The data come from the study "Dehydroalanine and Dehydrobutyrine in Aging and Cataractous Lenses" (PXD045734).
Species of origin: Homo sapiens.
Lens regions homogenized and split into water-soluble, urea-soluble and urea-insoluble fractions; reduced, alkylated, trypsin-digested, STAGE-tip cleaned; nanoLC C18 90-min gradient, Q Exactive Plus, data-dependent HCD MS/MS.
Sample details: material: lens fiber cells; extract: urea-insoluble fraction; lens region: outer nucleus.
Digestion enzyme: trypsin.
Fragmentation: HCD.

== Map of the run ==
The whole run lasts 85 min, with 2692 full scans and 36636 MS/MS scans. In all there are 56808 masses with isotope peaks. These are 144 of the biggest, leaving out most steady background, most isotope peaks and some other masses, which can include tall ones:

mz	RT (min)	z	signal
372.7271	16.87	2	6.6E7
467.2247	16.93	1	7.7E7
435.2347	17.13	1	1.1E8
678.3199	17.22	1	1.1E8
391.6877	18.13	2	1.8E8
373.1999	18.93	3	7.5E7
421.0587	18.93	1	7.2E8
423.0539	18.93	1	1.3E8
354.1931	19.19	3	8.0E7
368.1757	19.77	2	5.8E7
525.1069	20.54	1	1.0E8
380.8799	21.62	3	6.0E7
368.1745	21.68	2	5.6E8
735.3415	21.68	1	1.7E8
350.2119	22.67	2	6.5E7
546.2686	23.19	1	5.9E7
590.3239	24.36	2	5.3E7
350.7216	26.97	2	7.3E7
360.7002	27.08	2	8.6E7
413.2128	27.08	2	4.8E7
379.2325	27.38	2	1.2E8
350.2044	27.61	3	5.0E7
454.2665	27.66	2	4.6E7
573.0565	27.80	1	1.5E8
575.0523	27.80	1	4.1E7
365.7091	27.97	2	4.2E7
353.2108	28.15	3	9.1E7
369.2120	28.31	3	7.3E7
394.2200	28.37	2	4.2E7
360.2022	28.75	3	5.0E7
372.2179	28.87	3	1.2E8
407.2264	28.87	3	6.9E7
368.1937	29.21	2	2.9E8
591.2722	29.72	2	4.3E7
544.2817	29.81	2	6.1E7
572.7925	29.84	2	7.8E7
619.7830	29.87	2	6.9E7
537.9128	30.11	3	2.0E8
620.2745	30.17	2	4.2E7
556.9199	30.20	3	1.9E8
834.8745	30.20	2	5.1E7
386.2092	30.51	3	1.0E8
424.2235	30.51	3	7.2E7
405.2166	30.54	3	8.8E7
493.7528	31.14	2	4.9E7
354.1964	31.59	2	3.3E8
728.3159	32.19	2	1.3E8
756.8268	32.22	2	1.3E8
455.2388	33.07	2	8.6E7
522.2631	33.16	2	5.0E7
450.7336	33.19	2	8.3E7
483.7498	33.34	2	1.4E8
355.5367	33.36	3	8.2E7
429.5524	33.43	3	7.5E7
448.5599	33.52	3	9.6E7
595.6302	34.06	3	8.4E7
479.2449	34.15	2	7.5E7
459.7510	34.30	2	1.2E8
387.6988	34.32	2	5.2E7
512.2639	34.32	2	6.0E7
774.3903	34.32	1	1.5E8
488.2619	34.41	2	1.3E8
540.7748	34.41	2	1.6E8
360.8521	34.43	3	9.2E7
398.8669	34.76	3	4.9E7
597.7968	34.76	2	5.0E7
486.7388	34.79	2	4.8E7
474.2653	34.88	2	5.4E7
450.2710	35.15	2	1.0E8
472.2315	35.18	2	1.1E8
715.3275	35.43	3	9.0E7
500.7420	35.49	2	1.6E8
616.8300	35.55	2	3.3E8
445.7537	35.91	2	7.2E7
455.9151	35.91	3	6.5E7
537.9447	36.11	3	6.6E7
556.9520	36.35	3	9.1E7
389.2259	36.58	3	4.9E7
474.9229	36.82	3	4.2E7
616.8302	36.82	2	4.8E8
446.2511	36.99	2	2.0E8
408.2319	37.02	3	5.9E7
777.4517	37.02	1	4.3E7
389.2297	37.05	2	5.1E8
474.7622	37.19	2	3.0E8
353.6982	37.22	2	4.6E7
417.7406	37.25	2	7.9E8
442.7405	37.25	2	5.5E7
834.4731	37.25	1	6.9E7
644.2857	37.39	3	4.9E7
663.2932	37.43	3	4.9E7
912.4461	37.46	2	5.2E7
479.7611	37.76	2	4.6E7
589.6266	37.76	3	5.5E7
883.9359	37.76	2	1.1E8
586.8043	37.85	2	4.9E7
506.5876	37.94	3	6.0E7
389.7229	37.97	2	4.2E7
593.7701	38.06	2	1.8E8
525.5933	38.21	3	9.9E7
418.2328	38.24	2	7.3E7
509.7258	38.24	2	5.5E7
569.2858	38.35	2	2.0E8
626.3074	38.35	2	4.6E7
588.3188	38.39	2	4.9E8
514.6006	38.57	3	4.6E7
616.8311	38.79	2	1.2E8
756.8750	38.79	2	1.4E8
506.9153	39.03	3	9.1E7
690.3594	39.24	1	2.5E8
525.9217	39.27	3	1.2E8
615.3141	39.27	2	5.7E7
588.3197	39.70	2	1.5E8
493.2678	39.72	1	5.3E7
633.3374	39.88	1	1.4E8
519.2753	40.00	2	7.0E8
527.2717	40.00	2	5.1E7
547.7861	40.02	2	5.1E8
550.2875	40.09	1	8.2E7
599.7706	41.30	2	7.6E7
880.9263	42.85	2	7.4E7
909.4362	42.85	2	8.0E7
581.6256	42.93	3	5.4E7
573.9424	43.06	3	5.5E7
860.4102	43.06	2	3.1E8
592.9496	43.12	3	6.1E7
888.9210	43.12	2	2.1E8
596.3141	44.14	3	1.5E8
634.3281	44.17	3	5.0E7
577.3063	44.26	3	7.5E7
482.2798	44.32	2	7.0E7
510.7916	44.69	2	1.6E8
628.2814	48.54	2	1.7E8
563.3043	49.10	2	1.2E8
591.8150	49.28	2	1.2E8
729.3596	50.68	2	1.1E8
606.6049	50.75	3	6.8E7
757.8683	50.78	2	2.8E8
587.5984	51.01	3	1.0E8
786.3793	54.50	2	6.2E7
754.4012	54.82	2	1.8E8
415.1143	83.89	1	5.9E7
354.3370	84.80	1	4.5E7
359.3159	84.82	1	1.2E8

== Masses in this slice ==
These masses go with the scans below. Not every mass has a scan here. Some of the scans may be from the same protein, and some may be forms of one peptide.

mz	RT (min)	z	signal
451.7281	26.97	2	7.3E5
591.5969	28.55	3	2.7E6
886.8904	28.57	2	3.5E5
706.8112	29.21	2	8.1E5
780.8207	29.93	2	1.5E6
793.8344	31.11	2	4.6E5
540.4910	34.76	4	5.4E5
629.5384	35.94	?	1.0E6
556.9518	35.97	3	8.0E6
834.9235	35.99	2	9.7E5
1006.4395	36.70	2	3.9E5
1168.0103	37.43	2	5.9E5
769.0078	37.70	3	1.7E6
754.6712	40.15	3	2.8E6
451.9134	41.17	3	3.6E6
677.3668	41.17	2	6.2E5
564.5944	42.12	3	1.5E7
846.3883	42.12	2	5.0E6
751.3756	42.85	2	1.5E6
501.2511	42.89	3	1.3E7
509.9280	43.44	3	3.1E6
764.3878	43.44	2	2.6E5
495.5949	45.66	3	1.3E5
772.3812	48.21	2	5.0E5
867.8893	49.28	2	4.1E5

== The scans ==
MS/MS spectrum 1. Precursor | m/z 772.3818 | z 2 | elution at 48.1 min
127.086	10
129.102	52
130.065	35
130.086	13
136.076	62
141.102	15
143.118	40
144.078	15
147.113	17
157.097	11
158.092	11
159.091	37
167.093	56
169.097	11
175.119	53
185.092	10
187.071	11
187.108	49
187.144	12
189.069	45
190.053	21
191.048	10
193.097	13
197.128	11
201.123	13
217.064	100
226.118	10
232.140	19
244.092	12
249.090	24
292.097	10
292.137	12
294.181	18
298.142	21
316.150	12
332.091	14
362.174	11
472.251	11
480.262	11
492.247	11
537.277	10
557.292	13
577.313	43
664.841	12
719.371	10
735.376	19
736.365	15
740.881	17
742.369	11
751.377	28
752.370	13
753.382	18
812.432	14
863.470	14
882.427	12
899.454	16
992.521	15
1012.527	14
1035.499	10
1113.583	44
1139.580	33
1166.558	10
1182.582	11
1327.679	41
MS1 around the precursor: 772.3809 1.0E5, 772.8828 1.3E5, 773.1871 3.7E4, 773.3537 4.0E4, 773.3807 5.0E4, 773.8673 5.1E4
Marked peaks: 175.12 is y1 +R, 232.14 is y2 +G, 735.38 is y6, 863.47 is y7 +K, 992.52 is y8 +E, 1139.58 is y9 +F, 191.05 is b1 +(carb)-M(ox), 292.10 is b2 +T, 158.09 is y1-NH3
ID: (carb)-M(ox)TIFEKENFIGR
How sure: doubtful, 35%
Protein: Beta-crystallin A3 (CRYBA1, P05813), if the peptide is right

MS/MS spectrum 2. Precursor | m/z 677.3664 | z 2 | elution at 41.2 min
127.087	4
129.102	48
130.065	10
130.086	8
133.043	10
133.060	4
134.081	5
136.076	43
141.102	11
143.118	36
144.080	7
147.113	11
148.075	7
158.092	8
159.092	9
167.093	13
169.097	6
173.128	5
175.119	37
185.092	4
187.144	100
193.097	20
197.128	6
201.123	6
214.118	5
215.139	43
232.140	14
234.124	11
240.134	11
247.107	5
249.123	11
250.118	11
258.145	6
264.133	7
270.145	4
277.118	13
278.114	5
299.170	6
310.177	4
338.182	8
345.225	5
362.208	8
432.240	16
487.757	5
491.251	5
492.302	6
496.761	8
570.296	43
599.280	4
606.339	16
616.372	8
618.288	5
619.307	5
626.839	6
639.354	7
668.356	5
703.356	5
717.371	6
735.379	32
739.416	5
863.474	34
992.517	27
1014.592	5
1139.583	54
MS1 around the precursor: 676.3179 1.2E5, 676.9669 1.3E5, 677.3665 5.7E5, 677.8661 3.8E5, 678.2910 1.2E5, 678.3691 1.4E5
Marked peaks: 175.12 is y1 +R, 232.14 is y2 +G, 345.23 is y3 +I, 606.34 is y5 +NF, 735.38 is y6 +E, 863.47 is y7 +K, 432.24 is y7++, 992.52 is y8 +E, 496.76 is y8++, 1139.58 is y9 +F, 570.30 is y9++, 626.84 is y10++ +I, 215.14 is b2 +TI, 362.21 is b3 +F, 491.25 is b4 +E, 310.18 is b5++ +K, 158.09 is y1-NH3, 717.37 is y6-H2O, 487.76 is y8-H2O++, 197.13 is b2-H2O, 187.14 is a2, 668.36 is prec-H2O++, 240.13 is internal EK-H2O, 249.12 is internal FE-CO, 258.15 is internal EK, 277.12 is internal FE
ID: TIFEKENFIGR
How sure: confident, 99%
Protein: Beta-crystallin A3 (CRYBA1, P05813)

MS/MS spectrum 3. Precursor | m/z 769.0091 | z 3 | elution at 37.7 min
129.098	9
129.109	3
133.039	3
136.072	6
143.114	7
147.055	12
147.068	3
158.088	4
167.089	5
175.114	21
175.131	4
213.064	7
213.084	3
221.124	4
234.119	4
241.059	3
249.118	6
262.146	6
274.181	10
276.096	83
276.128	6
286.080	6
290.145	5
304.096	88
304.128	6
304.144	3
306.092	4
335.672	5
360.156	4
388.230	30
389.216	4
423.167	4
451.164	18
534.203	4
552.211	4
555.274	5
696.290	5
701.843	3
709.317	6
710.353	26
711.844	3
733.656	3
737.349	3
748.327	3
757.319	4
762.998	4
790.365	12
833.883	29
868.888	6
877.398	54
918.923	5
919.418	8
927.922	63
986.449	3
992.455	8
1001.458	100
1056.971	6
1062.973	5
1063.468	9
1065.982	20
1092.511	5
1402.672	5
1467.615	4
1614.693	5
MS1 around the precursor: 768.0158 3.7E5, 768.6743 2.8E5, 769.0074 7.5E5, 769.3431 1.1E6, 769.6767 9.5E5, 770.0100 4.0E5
Marked peaks: 388.23 is y3 +NVR, 555.27 is y9++, 710.35 is y12++ +PNV, 790.37 is y13++ +C(cam), 833.88 is y14++ +S, 877.40 is y15++ +S, 927.92 is y16++ +T, 1001.46 is y17++ +F, 1065.98 is y18++ +E, 304.10 is b2 +(carb)-ME, 451.16 is b3 +F, 552.21 is b4 +T, 1092.51 is y9-NH3, 1402.67 is y12-NH3, 701.84 is y12-NH3++, 868.89 is y15-NH3++, 918.92 is y16-H2O++, 919.42 is y16-NH3++, 992.46 is y17-H2O++, 1056.97 is y18-H2O++, 534.20 is b4-H2O, 423.17 is a3, 763.00 is prec-H2O+++
ID: (carb)-MEFTSSC(cam)PNVSERSFDNVR
How sure: fairly confident, 85%
Protein: Beta-crystallin A3 (CRYBA1, P05813)

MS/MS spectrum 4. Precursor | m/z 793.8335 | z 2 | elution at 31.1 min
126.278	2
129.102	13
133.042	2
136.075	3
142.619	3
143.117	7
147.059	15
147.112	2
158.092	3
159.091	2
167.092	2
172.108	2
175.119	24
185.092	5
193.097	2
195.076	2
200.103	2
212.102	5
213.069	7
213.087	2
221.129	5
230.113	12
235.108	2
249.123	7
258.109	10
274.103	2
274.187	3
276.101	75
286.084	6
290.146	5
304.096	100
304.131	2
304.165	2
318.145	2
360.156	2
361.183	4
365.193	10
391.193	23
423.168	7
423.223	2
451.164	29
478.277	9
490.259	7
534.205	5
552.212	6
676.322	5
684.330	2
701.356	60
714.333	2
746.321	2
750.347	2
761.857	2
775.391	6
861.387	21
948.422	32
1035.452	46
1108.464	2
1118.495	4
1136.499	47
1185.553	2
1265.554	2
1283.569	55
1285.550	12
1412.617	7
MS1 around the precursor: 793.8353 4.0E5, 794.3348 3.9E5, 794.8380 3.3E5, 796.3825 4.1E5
Relative to scan 3, the neutral mass is about 718.35 Da lighter. The peaks in common include that scan's b2, b3 and b4.
Marked peaks: 175.12 is y1 +R, 391.19 is y3 +SE, 490.26 is y4 +V, 701.36 is y6 +PN, 861.39 is y7 +C(cam), 948.42 is y8 +S, 1035.45 is y9 +S, 1136.50 is y10 +T, 1283.57 is y11 +F, 1412.62 is y12 +E, 304.10 is b2 +(carb)-ME, 451.16 is b3 +F, 552.21 is b4 +T, 158.09 is y1-NH3, 684.33 is y6-NH3, 1118.50 is y10-H2O, 1265.55 is y11-H2O, 286.08 is b2-H2O, 534.21 is b4-H2O, 147.06 is a1, 276.10 is a2, 423.17 is a3, 212.10 is internal PN, 221.13 is internal FT-CO, 249.12 is internal FT, 133.04 is imm C(cam)
ID: (carb)-MEFTSSC(cam)PNVSER
How sure: leaning, 75%
Protein: Beta-crystallin A3 (CRYBA1, P05813), if the peptide is right

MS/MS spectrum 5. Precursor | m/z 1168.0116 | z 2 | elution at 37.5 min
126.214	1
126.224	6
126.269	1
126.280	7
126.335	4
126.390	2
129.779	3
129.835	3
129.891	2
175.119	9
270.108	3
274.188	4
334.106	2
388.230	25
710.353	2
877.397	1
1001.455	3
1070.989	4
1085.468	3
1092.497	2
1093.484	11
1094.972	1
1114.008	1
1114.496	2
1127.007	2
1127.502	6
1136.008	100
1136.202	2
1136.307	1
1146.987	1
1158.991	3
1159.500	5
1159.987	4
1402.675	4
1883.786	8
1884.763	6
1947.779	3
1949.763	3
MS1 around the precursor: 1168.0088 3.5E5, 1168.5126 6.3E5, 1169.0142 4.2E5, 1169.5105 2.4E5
Marked peaks: 175.12 is y1 +R, 274.19 is y2 +V, 388.23 is y3 +N, 710.35 is y12++, 877.40 is y15++ +SSC(cam), 1001.46 is y17++ +FT, 334.11 is b2 +(cam)-M(ox)E, 1947.78 is b16, 1092.50 is y9-NH3, 1402.68 is y12-NH3, 270.11 is b2-CH4SO, 1883.79 is b16-CH4SO, 1136.01 is prec-CH4SO++, 1158.99 is prec-H2O++, 1159.50 is prec-NH3++
ID: (cam)-M(ox)EFTSSC(cam)PNVSERSFDNVR
How sure: doubtful, 35%
Competing matches: M(ox)E(cam)FTSSC(cam)PNVSERSFDNVR (doubtful, 5%)
Protein: Beta-crystallin A3 (CRYBA1, P05813), if the peptide is right

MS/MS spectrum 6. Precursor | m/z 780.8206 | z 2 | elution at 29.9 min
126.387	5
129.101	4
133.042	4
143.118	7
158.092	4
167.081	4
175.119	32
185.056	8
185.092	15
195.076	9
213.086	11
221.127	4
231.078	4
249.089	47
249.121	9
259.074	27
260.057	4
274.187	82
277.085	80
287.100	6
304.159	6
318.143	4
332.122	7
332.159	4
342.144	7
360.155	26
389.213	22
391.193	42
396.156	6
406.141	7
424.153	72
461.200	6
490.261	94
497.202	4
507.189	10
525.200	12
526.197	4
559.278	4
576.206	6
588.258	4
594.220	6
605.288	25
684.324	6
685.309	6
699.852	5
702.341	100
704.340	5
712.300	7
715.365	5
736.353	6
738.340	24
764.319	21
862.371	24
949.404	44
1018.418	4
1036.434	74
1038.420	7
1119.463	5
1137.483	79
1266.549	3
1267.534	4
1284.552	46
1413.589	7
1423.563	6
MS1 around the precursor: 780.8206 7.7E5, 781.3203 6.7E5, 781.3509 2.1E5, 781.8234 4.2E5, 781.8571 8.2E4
Marked peaks: 175.12 is y1 +R, 304.16 is y2 +E, 391.19 is y3 +S, 490.26 is y4 +V, 605.29 is y5 +N(deam), 702.34 is y6 +P, 862.37 is y7 +C(cam), 949.40 is y8 +S, 1036.43 is y9 +S, 1137.48 is y10 +T, 1284.55 is y11 +F, 1413.59 is y12 +E, 277.09 is b2 +M(ox)E, 424.15 is b3 +F, 525.20 is b4 +T, 158.09 is y1-NH3, 588.26 is y5-NH3, 684.32 is y6-H2O, 685.31 is y6-NH3, 1018.42 is y9-H2O, 1119.46 is y10-H2O, 1266.55 is y11-H2O, 1267.53 is y11-NH3, 213.09 is b2-CH4SO, 259.07 is b2-H2O, 360.16 is b3-CH4SO, 406.14 is b3-H2O, 461.20 is b4-CH4SO, 507.19 is b4-H2O, 594.22 is b5-H2O, 249.09 is a2, 396.16 is a3, 497.20 is a4, 221.13 is internal FT-CO, 249.12 is internal FT, 133.04 is imm C(cam)
ID: M(ox)EFTSSC(cam)PN(deam)VSER
How sure: confident, 99%
Protein: Beta-crystallin A3 (CRYBA1, P05813)

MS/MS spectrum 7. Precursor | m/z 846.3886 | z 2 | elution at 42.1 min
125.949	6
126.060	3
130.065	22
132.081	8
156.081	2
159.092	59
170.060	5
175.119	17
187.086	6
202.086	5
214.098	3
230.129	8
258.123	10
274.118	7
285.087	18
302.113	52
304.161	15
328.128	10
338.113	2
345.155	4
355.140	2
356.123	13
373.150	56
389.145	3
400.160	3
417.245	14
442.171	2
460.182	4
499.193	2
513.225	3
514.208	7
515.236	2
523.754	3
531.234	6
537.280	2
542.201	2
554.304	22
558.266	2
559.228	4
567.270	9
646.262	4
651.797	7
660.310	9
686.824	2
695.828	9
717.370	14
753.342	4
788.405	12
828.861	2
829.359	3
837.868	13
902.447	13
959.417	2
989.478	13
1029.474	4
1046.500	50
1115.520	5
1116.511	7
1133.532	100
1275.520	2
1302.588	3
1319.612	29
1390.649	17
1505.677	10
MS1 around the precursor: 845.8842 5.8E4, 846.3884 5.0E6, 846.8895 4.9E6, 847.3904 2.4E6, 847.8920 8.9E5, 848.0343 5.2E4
Marked peaks: 175.12 is y1 +R, 304.16 is y2 +E, 417.25 is y3 +I, 554.30 is y4 +H, 717.37 is y5 +Y, 788.41 is y6 +A, 902.45 is y7 +N, 989.48 is y8 +S, 1046.50 is y9 +G, 523.75 is y9++, 1133.53 is y10 +S, 567.27 is y10++, 1319.61 is y11 +W, 660.31 is y11++, 1390.65 is y12 +A, 695.83 is y12++, 1505.68 is y13 +D, 753.34 is y13++, 302.11 is b2 +WD, 373.15 is b3 +A, 559.23 is b4 +W, 646.26 is b5 +S, 1275.52 is b11, 537.28 is y4-NH3, 1029.47 is y9-NH3, 515.24 is y9-NH3++, 1115.52 is y10-H2O, 1116.51 is y10-NH3, 558.27 is y10-H2O++, 1302.59 is y11-NH3, 651.80 is y11-NH3++, 686.82 is y12-H2O++, 355.14 is b3-H2O, 274.12 is a2, 345.16 is a3, 531.23 is a4, 837.87 is prec-NH3++, 230.13 is internal AW-CO, 258.12 is internal AW, 460.18 is internal DAWS, 159.09 is imm W
ID: WDAWSGSNAYHIER
How sure: confident, 99%
Protein: Beta-crystallin A3 (CRYBA1, P05813)

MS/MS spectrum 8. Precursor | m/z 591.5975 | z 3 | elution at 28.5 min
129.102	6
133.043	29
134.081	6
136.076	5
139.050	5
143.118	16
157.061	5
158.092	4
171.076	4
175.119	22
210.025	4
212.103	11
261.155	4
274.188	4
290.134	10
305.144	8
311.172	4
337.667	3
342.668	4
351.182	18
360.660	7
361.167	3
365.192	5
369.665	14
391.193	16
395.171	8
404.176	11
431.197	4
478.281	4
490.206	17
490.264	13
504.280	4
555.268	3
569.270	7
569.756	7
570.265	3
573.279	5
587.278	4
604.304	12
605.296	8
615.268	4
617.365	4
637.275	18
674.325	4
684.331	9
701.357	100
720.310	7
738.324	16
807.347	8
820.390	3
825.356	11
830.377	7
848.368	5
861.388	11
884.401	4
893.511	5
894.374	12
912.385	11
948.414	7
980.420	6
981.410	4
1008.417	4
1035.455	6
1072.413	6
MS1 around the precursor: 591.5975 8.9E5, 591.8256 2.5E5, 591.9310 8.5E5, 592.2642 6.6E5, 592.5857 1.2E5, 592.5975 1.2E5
Against scan 6, this peptide measures about 212.14 Da heavier. Recurring here: scan 6's y1, y3 and y4.
Marked peaks: 175.12 is y1 +R, 391.19 is y3 +SE, 490.26 is y4 +V, 604.30 is y5 +N, 701.36 is y6 +P, 351.18 is y6++, 861.39 is y7 +C(cam), 431.20 is y7++, 948.41 is y8 +S, 1035.46 is y9 +S, 361.17 is b2 +(cam)-RM(ox), 490.21 is b3 +E, 637.28 is b4 +F, 738.32 is b5 +T, 369.67 is b5++, 825.36 is b6 +S, 912.39 is b7 +S, 1072.41 is b8 +C(cam), 158.09 is y1-NH3, 587.28 is y5-NH3, 684.33 is y6-NH3, 342.67 is y6-NH3++, 573.28 is b4-CH4SO, 674.33 is b5-CH4SO, 720.31 is b5-H2O, 360.66 is b5-H2O++, 807.35 is b6-H2O, 404.18 is b6-H2O++, 894.37 is b7-H2O, 1008.42 is b8-CH4SO, 570.27 is prec-CH4SO+++, 212.10 is internal PN, 311.17 is internal PNV, 133.04 is imm C(cam)
ID: (cam)-RM(ox)EFTSSC(cam)PNVSER
How sure: fairly confident, 85%
Protein: Beta-crystallin A3 (CRYBA1, P05813)

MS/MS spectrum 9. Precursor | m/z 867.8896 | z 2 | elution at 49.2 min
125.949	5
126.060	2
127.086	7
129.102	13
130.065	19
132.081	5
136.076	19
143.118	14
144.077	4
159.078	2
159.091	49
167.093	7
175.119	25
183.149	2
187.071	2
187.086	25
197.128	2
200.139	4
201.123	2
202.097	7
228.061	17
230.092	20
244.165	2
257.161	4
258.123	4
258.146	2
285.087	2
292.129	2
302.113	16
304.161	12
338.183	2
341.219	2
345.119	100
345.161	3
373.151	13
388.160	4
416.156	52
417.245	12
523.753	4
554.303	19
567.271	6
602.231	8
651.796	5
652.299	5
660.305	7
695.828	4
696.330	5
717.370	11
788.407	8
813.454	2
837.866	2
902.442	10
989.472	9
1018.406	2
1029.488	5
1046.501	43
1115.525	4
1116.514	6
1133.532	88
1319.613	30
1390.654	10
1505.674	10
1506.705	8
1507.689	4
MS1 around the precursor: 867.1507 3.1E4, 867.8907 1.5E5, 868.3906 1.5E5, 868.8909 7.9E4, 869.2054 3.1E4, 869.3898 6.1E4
Compared with scan 7, this peptide measures about 43.00 Da heavier. Shared peaks include that scan's y9++, y10, y10++, y11, y11++, y12, y12++ and y13. Shifted by that mass: scan 7's b2 to 345.12, b3 to 416.16, b4 to 602.23.
Marked peaks: 175.12 is y1 +R, 304.16 is y2 +E, 417.25 is y3 +I, 554.30 is y4 +H, 717.37 is y5 +Y, 788.41 is y6 +A, 902.44 is y7 +N, 989.47 is y8 +S, 1046.50 is y9 +G, 523.75 is y9++, 1133.53 is y10 +S, 567.27 is y10++, 1319.61 is y11 +W, 660.31 is y11++, 1390.65 is y12 +A, 695.83 is y12++, 1505.67 is y13 +D, 230.09 is b1 +(carb)-W, 345.12 is b2 +D, 416.16 is b3 +A, 602.23 is b4 +W, 1018.41 is b9, 1115.53 is y10-H2O, 1116.51 is y10-NH3, 651.80 is y11-NH3++, 202.10 is a1, 388.16 is a3, 159.08 is internal DA-CO, 187.07 is internal DA, 258.12 is internal AW, 373.15 is internal DAW, 136.08 is imm Y, 159.09 is imm W, 652.30 is y11-NH3++ isotope, 696.33 is y12++ isotope
ID: (carb)-WDAWSGSNAYHIER
How sure: fairly confident, 90%
Protein: Beta-crystallin A3 (CRYBA1, P05813)

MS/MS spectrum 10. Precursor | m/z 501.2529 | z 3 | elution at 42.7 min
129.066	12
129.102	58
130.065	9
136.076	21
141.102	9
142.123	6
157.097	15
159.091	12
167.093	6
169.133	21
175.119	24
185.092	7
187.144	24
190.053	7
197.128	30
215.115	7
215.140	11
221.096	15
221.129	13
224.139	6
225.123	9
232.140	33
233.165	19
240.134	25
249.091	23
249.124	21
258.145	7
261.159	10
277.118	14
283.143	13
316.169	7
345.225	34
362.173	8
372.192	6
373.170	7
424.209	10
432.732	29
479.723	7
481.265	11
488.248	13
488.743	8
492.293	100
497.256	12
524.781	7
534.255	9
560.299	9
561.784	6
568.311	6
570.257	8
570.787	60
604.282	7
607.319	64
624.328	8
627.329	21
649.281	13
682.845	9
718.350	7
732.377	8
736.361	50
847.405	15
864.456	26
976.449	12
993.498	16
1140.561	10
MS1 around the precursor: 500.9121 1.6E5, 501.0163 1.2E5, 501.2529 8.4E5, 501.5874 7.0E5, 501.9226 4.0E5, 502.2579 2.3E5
Compared with scan 2, this peptide measures about 148.02 Da heavier. Shared peaks include scan 2's y1, y2 and y3. Moved by the same mass: scan 2's y8 to 1140.56 (y9 here).
Marked peaks: 175.12 is y1 +R, 232.14 is y2 +G, 345.23 is y3 +I, 492.29 is y4 +F, 607.32 is y5 +N(deam), 736.36 is y6 +E, 864.46 is y7 +K, 432.73 is y7++, 993.50 is y8 +E, 497.26 is y8++, 1140.56 is y9 +F, 570.79 is y9++, 627.33 is y10++ +I, 249.09 is b2 +M(ox)T, 362.17 is b3 +I, 215.12 is y2-NH3, 718.35 is y6-H2O, 488.25 is y8-H2O++, 488.74 is y8-NH3++, 561.78 is y9-H2O++, 185.09 is b2-CH4SO, 570.26 is b9-H2O++, 221.10 is a2, 187.14 is internal TI-CO, 197.13 is internal TI-H2O, 215.14 is internal TI, 233.17 is internal IF-CO, 240.13 is internal EK-H2O, 249.12 is internal FE-CO, 258.15 is internal EK, 261.16 is internal IF, 277.12 is internal FE, 373.17 is internal KEN(deam), 534.26 is internal FEKE
ID: M(ox)TIFEKEN(deam)FIGR
How sure: confident, 99%
Protein: Beta-crystallin A3 (CRYBA1, P05813)

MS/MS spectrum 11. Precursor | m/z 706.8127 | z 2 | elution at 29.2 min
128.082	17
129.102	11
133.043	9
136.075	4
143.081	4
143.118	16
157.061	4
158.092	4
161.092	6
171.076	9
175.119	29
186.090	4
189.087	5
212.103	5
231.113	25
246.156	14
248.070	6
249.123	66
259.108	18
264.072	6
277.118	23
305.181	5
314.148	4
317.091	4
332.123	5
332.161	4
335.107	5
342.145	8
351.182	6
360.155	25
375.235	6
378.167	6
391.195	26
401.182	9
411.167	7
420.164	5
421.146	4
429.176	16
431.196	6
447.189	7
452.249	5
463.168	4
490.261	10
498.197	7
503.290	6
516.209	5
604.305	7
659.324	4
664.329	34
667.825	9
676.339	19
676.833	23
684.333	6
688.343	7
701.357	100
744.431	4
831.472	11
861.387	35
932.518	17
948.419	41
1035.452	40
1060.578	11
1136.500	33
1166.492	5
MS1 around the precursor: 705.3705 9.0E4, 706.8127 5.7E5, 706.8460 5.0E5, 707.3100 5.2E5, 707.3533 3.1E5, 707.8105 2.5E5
Against scan 8, the neutral mass is about 360.16 Da lighter. The peaks in common include that scan's y4, y5, y6, y6++, y7, y7++, y8 and y9. Moved by the same mass: that scan's b4 to 277.12 (b2 here), b5 to 378.17 (b3 here).
Marked peaks: 175.12 is y1 +R, 391.20 is y3 +SE, 490.26 is y4 +V, 604.31 is y5 +N, 701.36 is y6 +P, 351.18 is y6++, 861.39 is y7 +C(cam), 431.20 is y7++, 948.42 is y8 +S, 1035.45 is y9 +S, 1136.50 is y10 +T, 277.12 is b2 +EF, 378.17 is b3 +T, 158.09 is y1-NH3, 684.33 is y6-NH3, 259.11 is b2-H2O, 360.16 is b3-H2O, 447.19 is b4-H2O, 249.12 is a2, 161.09 is internal TS-CO, 171.08 is internal TS-H2O, 189.09 is internal TS, 212.10 is internal PN, 248.07 is internal SC(cam), 133.04 is imm C(cam)
ID: EFTSSC(cam)PNVSER
How sure: confident, 99%
Protein: Beta-crystallin A3 (CRYBA1, P05813)

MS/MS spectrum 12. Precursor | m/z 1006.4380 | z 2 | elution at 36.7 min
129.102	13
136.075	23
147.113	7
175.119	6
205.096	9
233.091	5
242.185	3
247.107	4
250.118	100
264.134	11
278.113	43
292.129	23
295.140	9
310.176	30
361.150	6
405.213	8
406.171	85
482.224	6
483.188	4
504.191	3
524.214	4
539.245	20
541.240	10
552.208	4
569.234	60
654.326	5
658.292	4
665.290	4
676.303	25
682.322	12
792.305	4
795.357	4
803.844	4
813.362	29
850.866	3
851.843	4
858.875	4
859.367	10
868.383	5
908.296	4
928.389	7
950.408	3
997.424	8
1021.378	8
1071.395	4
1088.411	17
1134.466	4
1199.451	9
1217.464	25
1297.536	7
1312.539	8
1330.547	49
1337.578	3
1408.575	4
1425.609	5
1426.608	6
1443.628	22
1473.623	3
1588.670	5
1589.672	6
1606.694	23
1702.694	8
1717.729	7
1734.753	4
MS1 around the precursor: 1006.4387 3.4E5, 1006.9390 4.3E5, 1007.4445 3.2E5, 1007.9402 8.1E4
Marked peaks: 147.11 is y1 +K, 310.18 is y2 +Y, 482.22 is y4 +GD, 539.25 is y5 +G, 676.30 is y6 +H, 813.36 is y7 +H, 928.39 is y8 +D, 1088.41 is y9 +C(cam), 1217.46 is y10 +E, 1330.55 is y11 +L, 1443.63 is y12 +I, 1606.69 is y13 +Y, 803.84 is y13++, 1734.75 is y14 +Q, 278.11 is b2 +(cam)-GY, 406.17 is b3 +Q, 569.23 is b4 +Y, 682.32 is b5 +I, 1473.62 is b11, 1702.69 is b14 +GGD, 851.84 is b14++, 129.10 is y1-H2O, 658.29 is y6-H2O, 795.36 is y7-H2O, 1071.40 is y9-NH3, 1199.45 is y10-H2O, 1312.54 is y11-H2O, 1425.61 is y12-H2O, 1426.61 is y12-NH3, 1588.67 is y13-H2O, 1589.67 is y13-NH3, 1717.73 is y14-NH3, 858.88 is y14-H2O++, 859.37 is y14-NH3++, 552.21 is b4-NH3, 665.29 is b5-NH3, 250.12 is a2, 541.24 is a4, 654.33 is a5, 997.42 is prec-H2O++, 264.13 is internal YQ-CO, 292.13 is internal YQ, 405.21 is internal QYI, 136.08 is imm Y
ID: (cam)-GYQYILEC(cam)DHHGGDYK
How sure: leaning, 70%
Protein: Beta-crystallin A3 (CRYBA1, P05813), if the peptide is right

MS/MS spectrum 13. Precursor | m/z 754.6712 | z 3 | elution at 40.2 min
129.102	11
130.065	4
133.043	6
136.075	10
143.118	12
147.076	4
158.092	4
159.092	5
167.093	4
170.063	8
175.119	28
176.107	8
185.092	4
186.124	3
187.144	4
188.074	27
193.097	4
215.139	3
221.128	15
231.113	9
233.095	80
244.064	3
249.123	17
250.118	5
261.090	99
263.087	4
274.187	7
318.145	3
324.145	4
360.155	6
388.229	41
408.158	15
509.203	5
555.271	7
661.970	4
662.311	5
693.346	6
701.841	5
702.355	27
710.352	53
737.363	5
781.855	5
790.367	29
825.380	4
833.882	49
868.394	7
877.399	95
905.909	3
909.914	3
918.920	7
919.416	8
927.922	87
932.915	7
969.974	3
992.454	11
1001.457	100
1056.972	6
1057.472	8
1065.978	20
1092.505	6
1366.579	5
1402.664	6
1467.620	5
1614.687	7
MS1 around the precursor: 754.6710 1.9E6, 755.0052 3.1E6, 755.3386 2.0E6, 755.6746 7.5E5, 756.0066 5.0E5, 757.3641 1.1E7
Against scan 3, the neutral mass is about 43.01 Da lighter. Recurring here: that scan's y9++, y12++, y13++, y14++, y15++, y16++, y17++ and y18++. Shifted by that mass: that scan's b2 to 261.09, b3 to 408.16, b4 to 509.20.
Marked peaks: 175.12 is y1 +R, 274.19 is y2 +V, 388.23 is y3 +N, 737.36 is y6 +SFD, 555.27 is y9++ +SER, 710.35 is y12++ +PNV, 790.37 is y13++ +C(cam), 833.88 is y14++ +S, 877.40 is y15++ +S, 927.92 is y16++ +T, 1001.46 is y17++ +F, 1065.98 is y18++ +E, 261.09 is b2 +ME, 408.16 is b3 +F, 509.20 is b4 +T, 158.09 is y1-NH3, 1092.51 is y9-NH3, 1402.66 is y12-NH3, 701.84 is y12-NH3++, 781.86 is y13-NH3++, 868.39 is y15-H2O++, 918.92 is y16-H2O++, 919.42 is y16-NH3++, 992.45 is y17-H2O++, 1056.97 is y18-H2O++, 1057.47 is y18-NH3++, 233.10 is a2, 221.13 is internal FT-CO, 231.11 is internal FT-H2O, 249.12 is internal FT, 133.04 is imm C(cam)
ID: MEFTSSC(cam)PNVSERSFDNVR
How sure: confident, 99%
Protein: Beta-crystallin A3 (CRYBA1, P05813)

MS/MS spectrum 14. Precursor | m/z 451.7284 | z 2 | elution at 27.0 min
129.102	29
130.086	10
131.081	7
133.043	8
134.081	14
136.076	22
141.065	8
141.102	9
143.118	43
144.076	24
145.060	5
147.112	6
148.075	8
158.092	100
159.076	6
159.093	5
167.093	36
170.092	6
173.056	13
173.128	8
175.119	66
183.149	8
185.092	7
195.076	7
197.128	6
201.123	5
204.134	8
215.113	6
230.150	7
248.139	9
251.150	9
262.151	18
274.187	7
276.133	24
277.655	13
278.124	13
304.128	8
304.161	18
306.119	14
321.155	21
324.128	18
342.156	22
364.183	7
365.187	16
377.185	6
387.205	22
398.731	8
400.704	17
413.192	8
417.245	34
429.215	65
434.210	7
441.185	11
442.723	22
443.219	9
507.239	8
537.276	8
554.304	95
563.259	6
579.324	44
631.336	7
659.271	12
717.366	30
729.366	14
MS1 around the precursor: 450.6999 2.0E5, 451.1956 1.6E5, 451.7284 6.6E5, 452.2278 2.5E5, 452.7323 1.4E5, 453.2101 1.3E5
Compared with scan 7, this peptide measures about 789.32 Da lighter. Recurring here: that scan's y1, y2, y3, y4 and y5.
Marked peaks: 175.12 is y1 +R, 304.16 is y2 +E, 417.25 is y3 +I, 554.30 is y4 +H, 277.66 is y4++, 717.37 is y5 +Y, 537.28 is y4-NH3, 158.09 is a2, 321.16 is a3, 442.72 is prec-H2O++, 443.22 is prec-NH3++, 136.08 is imm Y
ID: NAYHIER
How sure: confident, 98%
Protein: Beta-crystallin A3 (CRYBA1, P05813)

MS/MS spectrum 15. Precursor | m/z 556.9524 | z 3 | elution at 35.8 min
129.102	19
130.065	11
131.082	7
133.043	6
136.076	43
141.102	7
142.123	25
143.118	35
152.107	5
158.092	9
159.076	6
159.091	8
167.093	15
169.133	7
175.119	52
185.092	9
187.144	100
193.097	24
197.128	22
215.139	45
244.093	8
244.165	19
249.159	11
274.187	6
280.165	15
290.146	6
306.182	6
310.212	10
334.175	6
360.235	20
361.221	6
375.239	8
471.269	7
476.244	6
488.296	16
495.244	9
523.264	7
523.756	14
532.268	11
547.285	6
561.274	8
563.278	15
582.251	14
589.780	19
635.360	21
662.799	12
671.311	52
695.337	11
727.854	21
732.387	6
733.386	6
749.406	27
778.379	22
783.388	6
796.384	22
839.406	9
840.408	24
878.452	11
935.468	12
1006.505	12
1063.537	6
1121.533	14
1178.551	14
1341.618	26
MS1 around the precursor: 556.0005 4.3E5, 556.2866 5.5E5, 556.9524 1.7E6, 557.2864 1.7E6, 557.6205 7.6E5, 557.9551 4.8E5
Marked peaks: 175.12 is y1 +R, 360.24 is y3 +GK, 488.30 is y4 +Q, 635.36 is y5 +F, 749.41 is y6 +N, 935.47 is y7 +E(cam), 1063.54 is y8 +Q, 532.27 is y8++, 1178.55 is y9 +D, 589.78 is y9++, 1341.62 is y10 +Y, 671.31 is y10++, 727.85 is y11++ +I, 778.38 is y12++ +T, 215.14 is b2 +IT, 158.09 is y1-NH3, 471.27 is y4-NH3, 523.26 is y8-H2O++, 523.76 is y8-NH3++, 662.80 is y10-NH3++, 197.13 is b2-H2O, 310.21 is b3-H2O, 187.14 is a2, 244.09 is internal DQ, 136.08 is imm Y
ID: ITIYDQE(cam)NFQGKR
How sure: leaning, 70%
Competing matches: ITIYD(cam)QENFQGKR (doubtful, 5%)
Protein: Beta-crystallin A3 (CRYBA1, P05813), if the peptide is right

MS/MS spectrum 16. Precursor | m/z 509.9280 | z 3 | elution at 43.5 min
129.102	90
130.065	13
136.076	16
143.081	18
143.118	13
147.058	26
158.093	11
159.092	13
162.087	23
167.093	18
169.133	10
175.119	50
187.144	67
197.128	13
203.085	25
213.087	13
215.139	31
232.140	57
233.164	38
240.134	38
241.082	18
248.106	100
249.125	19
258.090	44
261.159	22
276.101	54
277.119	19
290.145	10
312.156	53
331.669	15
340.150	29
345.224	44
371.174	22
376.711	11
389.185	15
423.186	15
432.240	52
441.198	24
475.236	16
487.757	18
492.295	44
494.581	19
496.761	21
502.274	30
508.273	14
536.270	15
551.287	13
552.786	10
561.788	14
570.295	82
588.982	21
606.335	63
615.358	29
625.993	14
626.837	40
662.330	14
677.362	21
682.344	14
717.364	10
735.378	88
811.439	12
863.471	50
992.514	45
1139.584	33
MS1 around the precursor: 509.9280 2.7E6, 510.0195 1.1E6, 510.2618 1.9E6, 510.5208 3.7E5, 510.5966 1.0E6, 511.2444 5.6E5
Against scan 2, this peptide measures about 174.04 Da heavier. The peaks in common include scan 2's y6, y7, y7++, y8, y8++, y9, y9++ and y10++. Moved by the same mass: scan 2's b2 to 389.19 (b3 here).
Marked peaks: 175.12 is y1 +R, 232.14 is y2 +G, 345.22 is y3 +I, 492.30 is y4 +F, 606.34 is y5 +N, 735.38 is y6 +E, 863.47 is y7 +K, 432.24 is y7++, 992.51 is y8 +E, 496.76 is y8++, 1139.58 is y9 +F, 570.30 is y9++, 626.84 is y10++ +I, 677.36 is y11++ +T, 276.10 is b2 +(carb)-MT, 389.19 is b3 +I, 158.09 is y1-NH3, 717.36 is y6-H2O, 487.76 is y8-H2O++, 561.79 is y9-NH3++, 258.09 is b2-H2O, 371.17 is b3-H2O, 147.06 is a1, 248.11 is a2, 187.14 is internal TI-CO, 197.13 is internal TI-H2O, 215.14 is internal TI, 233.16 is internal IF-CO, 249.13 is internal FE-CO, 261.16 is internal IF, 277.12 is internal FE
ID: (carb)-MTIFEKENFIGR
How sure: fairly confident, 85%
Protein: Beta-crystallin A3 (CRYBA1, P05813)

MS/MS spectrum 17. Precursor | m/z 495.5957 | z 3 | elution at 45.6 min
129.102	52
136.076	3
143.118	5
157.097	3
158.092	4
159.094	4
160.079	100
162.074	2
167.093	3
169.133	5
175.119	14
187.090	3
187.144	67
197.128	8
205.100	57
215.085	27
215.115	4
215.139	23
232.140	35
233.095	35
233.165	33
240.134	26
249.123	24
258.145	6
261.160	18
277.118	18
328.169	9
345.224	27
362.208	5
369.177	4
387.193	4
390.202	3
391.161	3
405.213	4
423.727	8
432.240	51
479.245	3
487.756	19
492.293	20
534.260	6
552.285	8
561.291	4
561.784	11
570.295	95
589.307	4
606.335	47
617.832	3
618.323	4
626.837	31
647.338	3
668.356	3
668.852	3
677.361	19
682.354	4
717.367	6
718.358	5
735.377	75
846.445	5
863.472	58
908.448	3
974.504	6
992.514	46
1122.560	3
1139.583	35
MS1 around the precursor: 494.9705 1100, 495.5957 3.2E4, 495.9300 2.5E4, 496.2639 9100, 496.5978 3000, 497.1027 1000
Compared with scan 16, the neutral mass is about 43.00 Da lighter. Recurring here: scan 16's y6, y7, y7++, y8, y9, y9++, y10++ and y11++.
Marked peaks: 175.12 is y1 +R, 232.14 is y2 +G, 345.22 is y3 +I, 492.29 is y4 +F, 606.34 is y5 +N, 735.38 is y6 +E, 863.47 is y7 +K, 432.24 is y7++, 992.51 is y8 +E, 1139.58 is y9 +F, 570.30 is y9++, 626.84 is y10++ +I, 677.36 is y11++ +T, 233.10 is b2 +MT, 158.09 is y1-NH3, 215.12 is y2-NH3, 589.31 is y5-NH3, 717.37 is y6-H2O, 718.36 is y6-NH3, 846.45 is y7-NH3, 423.73 is y7-NH3++, 974.50 is y8-H2O, 487.76 is y8-H2O++, 1122.56 is y9-NH3, 561.29 is y9-H2O++, 561.78 is y9-NH3++, 617.83 is y10-H2O++, 618.32 is y10-NH3++, 668.36 is y11-H2O++, 668.85 is y11-NH3++, 215.09 is b2-H2O, 328.17 is b3-H2O, 205.10 is a2, 187.14 is internal TI-CO, 197.13 is internal TI-H2O, 215.14 is internal TI, 233.17 is internal IF-CO, 240.13 is internal EK-H2O, 249.12 is internal FE-CO, 258.15 is internal EK, 261.16 is internal IF, 277.12 is internal FE, 362.21 is internal TIF, 390.20 is internal IFE, 391.16 is internal ENF, 405.21 is internal FEK, 534.26 is internal FEKE
ID: MTIFEKENFIGR
How sure: confident, 99%
Protein: Beta-crystallin A3 (CRYBA1, P05813)

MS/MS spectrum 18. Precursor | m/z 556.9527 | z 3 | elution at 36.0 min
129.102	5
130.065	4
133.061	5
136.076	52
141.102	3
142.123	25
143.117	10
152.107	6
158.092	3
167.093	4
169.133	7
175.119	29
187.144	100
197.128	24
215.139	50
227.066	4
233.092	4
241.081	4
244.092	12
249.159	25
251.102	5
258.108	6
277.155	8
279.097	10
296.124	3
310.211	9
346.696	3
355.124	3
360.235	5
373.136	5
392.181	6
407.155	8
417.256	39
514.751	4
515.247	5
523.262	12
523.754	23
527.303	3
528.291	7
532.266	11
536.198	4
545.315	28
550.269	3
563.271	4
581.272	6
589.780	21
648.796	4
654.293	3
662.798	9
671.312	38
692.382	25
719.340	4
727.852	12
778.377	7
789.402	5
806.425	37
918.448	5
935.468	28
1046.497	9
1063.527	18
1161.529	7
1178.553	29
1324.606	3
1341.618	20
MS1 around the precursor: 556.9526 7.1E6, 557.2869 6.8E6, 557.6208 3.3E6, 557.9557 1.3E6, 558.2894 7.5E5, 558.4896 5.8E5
Marked peaks: 175.12 is y1 +R, 360.24 is y2 +K(cam), 417.26 is y3 +G, 545.32 is y4 +Q, 692.38 is y5 +F, 346.70 is y5++, 806.43 is y6 +N, 935.47 is y7 +E, 1063.53 is y8 +Q, 532.27 is y8++, 1178.55 is y9 +D, 589.78 is y9++, 1341.62 is y10 +Y, 671.31 is y10++, 727.85 is y11++ +I, 778.38 is y12++ +T, 215.14 is b2 +IT, 158.09 is y1-NH3, 527.30 is y4-H2O, 528.29 is y4-NH3, 789.40 is y6-NH3, 918.45 is y7-NH3, 1046.50 is y8-NH3, 523.26 is y8-H2O++, 523.75 is y8-NH3++, 1161.53 is y9-NH3, 581.27 is y9-NH3++, 662.80 is y10-NH3++, 719.34 is y11-NH3++, 197.13 is b2-H2O, 310.21 is b3-H2O, 187.14 is a2, 244.09 is internal DQ, 249.16 is internal IY-CO, 251.10 is internal YD-CO, 258.11 is internal QE, 277.16 is internal IY, 279.10 is internal YD, 355.12 is internal DQE-H2O, 373.14 is internal DQE, 392.18 is internal IYD, 407.16 is internal YDQ, 536.20 is internal YDQE, 136.08 is imm Y
ID: ITIYDQENFQGK(cam)R
How sure: fairly confident, 90%
Protein: Beta-crystallin A3 (CRYBA1, P05813)

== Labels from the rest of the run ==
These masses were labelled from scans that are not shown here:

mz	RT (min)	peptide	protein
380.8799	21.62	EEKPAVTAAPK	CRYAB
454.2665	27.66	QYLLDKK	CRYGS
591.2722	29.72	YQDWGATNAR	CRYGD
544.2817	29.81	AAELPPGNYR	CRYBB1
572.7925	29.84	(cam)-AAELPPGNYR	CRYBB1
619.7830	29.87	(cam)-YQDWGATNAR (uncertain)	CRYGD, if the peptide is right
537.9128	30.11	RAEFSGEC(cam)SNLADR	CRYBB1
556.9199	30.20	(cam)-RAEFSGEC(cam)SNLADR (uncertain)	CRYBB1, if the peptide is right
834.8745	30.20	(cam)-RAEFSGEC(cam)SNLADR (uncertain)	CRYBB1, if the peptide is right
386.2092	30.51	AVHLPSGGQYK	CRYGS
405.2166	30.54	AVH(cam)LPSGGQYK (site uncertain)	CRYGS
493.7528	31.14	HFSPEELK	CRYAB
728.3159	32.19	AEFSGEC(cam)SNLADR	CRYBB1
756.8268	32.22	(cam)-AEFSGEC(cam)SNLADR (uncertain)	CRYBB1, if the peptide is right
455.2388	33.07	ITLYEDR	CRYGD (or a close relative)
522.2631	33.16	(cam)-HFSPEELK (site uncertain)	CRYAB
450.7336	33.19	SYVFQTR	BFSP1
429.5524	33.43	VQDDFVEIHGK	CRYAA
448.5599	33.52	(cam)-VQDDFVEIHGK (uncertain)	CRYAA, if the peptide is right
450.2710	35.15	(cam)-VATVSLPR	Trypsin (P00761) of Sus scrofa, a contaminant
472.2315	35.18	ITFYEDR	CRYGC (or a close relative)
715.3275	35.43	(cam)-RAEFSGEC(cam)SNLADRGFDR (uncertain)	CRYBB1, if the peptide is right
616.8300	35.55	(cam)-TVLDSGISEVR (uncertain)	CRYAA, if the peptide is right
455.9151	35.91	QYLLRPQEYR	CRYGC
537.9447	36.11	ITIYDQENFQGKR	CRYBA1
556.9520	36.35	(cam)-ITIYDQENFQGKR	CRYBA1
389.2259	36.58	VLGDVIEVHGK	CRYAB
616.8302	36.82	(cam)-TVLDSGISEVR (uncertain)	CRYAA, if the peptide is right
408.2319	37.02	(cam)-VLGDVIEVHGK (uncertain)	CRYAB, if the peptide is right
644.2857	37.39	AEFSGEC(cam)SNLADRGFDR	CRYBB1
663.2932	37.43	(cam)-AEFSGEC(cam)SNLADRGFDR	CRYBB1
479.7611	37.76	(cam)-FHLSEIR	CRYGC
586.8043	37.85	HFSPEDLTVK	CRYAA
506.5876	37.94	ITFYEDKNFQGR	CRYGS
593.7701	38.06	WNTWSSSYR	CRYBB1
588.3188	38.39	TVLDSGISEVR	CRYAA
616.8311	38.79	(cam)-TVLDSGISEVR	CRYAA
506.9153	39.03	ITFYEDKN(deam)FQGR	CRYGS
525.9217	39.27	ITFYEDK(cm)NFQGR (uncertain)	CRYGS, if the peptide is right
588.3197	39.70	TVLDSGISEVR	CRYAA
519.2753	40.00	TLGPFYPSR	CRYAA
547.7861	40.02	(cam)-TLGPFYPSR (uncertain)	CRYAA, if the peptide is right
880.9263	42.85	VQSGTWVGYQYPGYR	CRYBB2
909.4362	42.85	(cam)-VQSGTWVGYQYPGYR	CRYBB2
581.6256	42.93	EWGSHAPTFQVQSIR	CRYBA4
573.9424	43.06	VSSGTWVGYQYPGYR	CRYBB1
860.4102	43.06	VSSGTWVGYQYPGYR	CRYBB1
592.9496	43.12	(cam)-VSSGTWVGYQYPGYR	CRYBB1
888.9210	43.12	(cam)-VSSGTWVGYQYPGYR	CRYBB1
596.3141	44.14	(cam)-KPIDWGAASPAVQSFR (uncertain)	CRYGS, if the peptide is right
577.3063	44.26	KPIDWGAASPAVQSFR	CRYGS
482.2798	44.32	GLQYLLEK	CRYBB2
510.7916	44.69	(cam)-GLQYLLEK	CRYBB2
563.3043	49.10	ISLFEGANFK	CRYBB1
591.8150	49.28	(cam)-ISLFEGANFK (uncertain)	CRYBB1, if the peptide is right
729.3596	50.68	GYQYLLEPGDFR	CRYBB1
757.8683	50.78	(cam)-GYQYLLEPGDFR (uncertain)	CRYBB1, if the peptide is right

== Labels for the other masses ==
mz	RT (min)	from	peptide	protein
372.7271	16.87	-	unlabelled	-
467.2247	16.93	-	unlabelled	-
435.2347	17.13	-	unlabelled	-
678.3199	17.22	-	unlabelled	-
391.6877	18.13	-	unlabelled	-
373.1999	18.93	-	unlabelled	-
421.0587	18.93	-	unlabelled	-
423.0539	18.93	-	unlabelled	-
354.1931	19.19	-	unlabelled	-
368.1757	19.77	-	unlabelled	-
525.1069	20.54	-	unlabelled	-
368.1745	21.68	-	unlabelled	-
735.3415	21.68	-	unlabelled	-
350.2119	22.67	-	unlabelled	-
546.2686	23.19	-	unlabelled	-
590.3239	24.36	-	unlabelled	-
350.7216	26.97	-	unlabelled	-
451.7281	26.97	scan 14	NAYHIER	CRYBA1
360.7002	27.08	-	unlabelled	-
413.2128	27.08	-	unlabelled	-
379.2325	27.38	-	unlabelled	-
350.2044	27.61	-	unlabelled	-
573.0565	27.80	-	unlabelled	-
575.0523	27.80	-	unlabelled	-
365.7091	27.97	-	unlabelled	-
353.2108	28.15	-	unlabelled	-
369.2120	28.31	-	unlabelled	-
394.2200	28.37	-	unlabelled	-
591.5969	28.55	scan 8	(cam)-RM(ox)EFTSSC(cam)PNVSER	CRYBA1
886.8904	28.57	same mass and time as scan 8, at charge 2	(cam)-RM(ox)EFTSSC(cam)PNVSER	CRYBA1
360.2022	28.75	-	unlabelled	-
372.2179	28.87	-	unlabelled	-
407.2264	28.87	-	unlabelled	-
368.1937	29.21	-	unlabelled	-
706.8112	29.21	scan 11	EFTSSC(cam)PNVSER	CRYBA1
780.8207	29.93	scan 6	M(ox)EFTSSC(cam)PN(deam)VSER	CRYBA1
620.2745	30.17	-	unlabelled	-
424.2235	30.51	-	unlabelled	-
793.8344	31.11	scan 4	(carb)-MEFTSSC(cam)PNVSER (uncertain)	CRYBA1, if the peptide is right
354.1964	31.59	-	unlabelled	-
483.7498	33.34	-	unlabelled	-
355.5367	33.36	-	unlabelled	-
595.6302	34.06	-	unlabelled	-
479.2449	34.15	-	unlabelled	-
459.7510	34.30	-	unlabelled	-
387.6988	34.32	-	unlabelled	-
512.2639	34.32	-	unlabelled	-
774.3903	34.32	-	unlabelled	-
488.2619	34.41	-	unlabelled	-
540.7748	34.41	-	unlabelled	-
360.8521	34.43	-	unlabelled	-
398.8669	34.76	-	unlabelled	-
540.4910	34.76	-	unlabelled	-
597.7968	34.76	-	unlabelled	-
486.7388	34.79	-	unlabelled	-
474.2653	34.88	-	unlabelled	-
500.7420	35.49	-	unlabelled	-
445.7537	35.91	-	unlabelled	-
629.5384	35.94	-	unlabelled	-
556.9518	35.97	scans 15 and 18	ITIYDQENFQGK(cam)R	CRYBA1
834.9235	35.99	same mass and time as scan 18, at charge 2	ITIYDQENFQGK(cam)R	CRYBA1
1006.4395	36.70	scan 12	(cam)-GYQYILEC(cam)DHHGGDYK (uncertain)	CRYBA1, if the peptide is right
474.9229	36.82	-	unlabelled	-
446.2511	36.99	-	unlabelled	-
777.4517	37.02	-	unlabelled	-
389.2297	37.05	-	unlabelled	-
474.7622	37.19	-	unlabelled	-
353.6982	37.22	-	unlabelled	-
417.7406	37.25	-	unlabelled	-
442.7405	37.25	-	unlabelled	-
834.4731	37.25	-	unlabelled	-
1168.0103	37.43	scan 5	(cam)-M(ox)EFTSSC(cam)PNVSERSFDNVR (only a guess)	CRYBA1, if the peptide is right
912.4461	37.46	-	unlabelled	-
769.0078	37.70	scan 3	(carb)-MEFTSSC(cam)PNVSERSFDNVR	CRYBA1
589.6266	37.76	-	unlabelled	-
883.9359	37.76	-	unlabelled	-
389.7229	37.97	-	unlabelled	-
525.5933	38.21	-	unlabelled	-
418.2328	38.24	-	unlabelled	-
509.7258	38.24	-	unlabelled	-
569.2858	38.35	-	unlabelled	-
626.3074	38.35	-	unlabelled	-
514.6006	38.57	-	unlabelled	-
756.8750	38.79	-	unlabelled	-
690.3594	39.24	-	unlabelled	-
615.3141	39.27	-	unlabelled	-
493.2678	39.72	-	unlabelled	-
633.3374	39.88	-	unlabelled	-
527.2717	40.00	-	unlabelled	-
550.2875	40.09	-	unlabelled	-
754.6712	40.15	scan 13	MEFTSSC(cam)PNVSERSFDNVR	CRYBA1
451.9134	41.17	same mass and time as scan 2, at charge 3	TIFEKENFIGR	CRYBA1
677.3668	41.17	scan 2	TIFEKENFIGR	CRYBA1
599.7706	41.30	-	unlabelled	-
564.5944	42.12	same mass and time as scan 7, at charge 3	WDAWSGSNAYHIER	CRYBA1
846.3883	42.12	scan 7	WDAWSGSNAYHIER	CRYBA1
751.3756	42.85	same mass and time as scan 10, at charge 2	M(ox)TIFEKEN(deam)FIGR	CRYBA1
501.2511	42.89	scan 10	M(ox)TIFEKEN(deam)FIGR	CRYBA1
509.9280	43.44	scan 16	(carb)-MTIFEKENFIGR	CRYBA1
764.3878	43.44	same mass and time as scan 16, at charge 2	(carb)-MTIFEKENFIGR	CRYBA1
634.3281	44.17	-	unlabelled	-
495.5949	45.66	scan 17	MTIFEKENFIGR	CRYBA1
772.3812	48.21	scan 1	(carb)-M(ox)TIFEKENFIGR (only a guess)	CRYBA1, if the peptide is right
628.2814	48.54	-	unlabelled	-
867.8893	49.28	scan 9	(carb)-WDAWSGSNAYHIER	CRYBA1
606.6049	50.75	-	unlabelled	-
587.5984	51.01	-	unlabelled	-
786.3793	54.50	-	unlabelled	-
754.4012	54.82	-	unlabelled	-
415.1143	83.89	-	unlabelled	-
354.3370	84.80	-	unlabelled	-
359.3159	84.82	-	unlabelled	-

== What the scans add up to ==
- Scans 2, 3, 6, 7, 8, 9, 10, 11, 13, 14, 16, 17 and 18: 9 peptides of Beta-crystallin A3 (CRYBA1, P05813). These scans cover residues 33-64, 96-109 and 126-137 of its 215 residues. Scans 1, 4, 5, 12 and 15 may belong here too.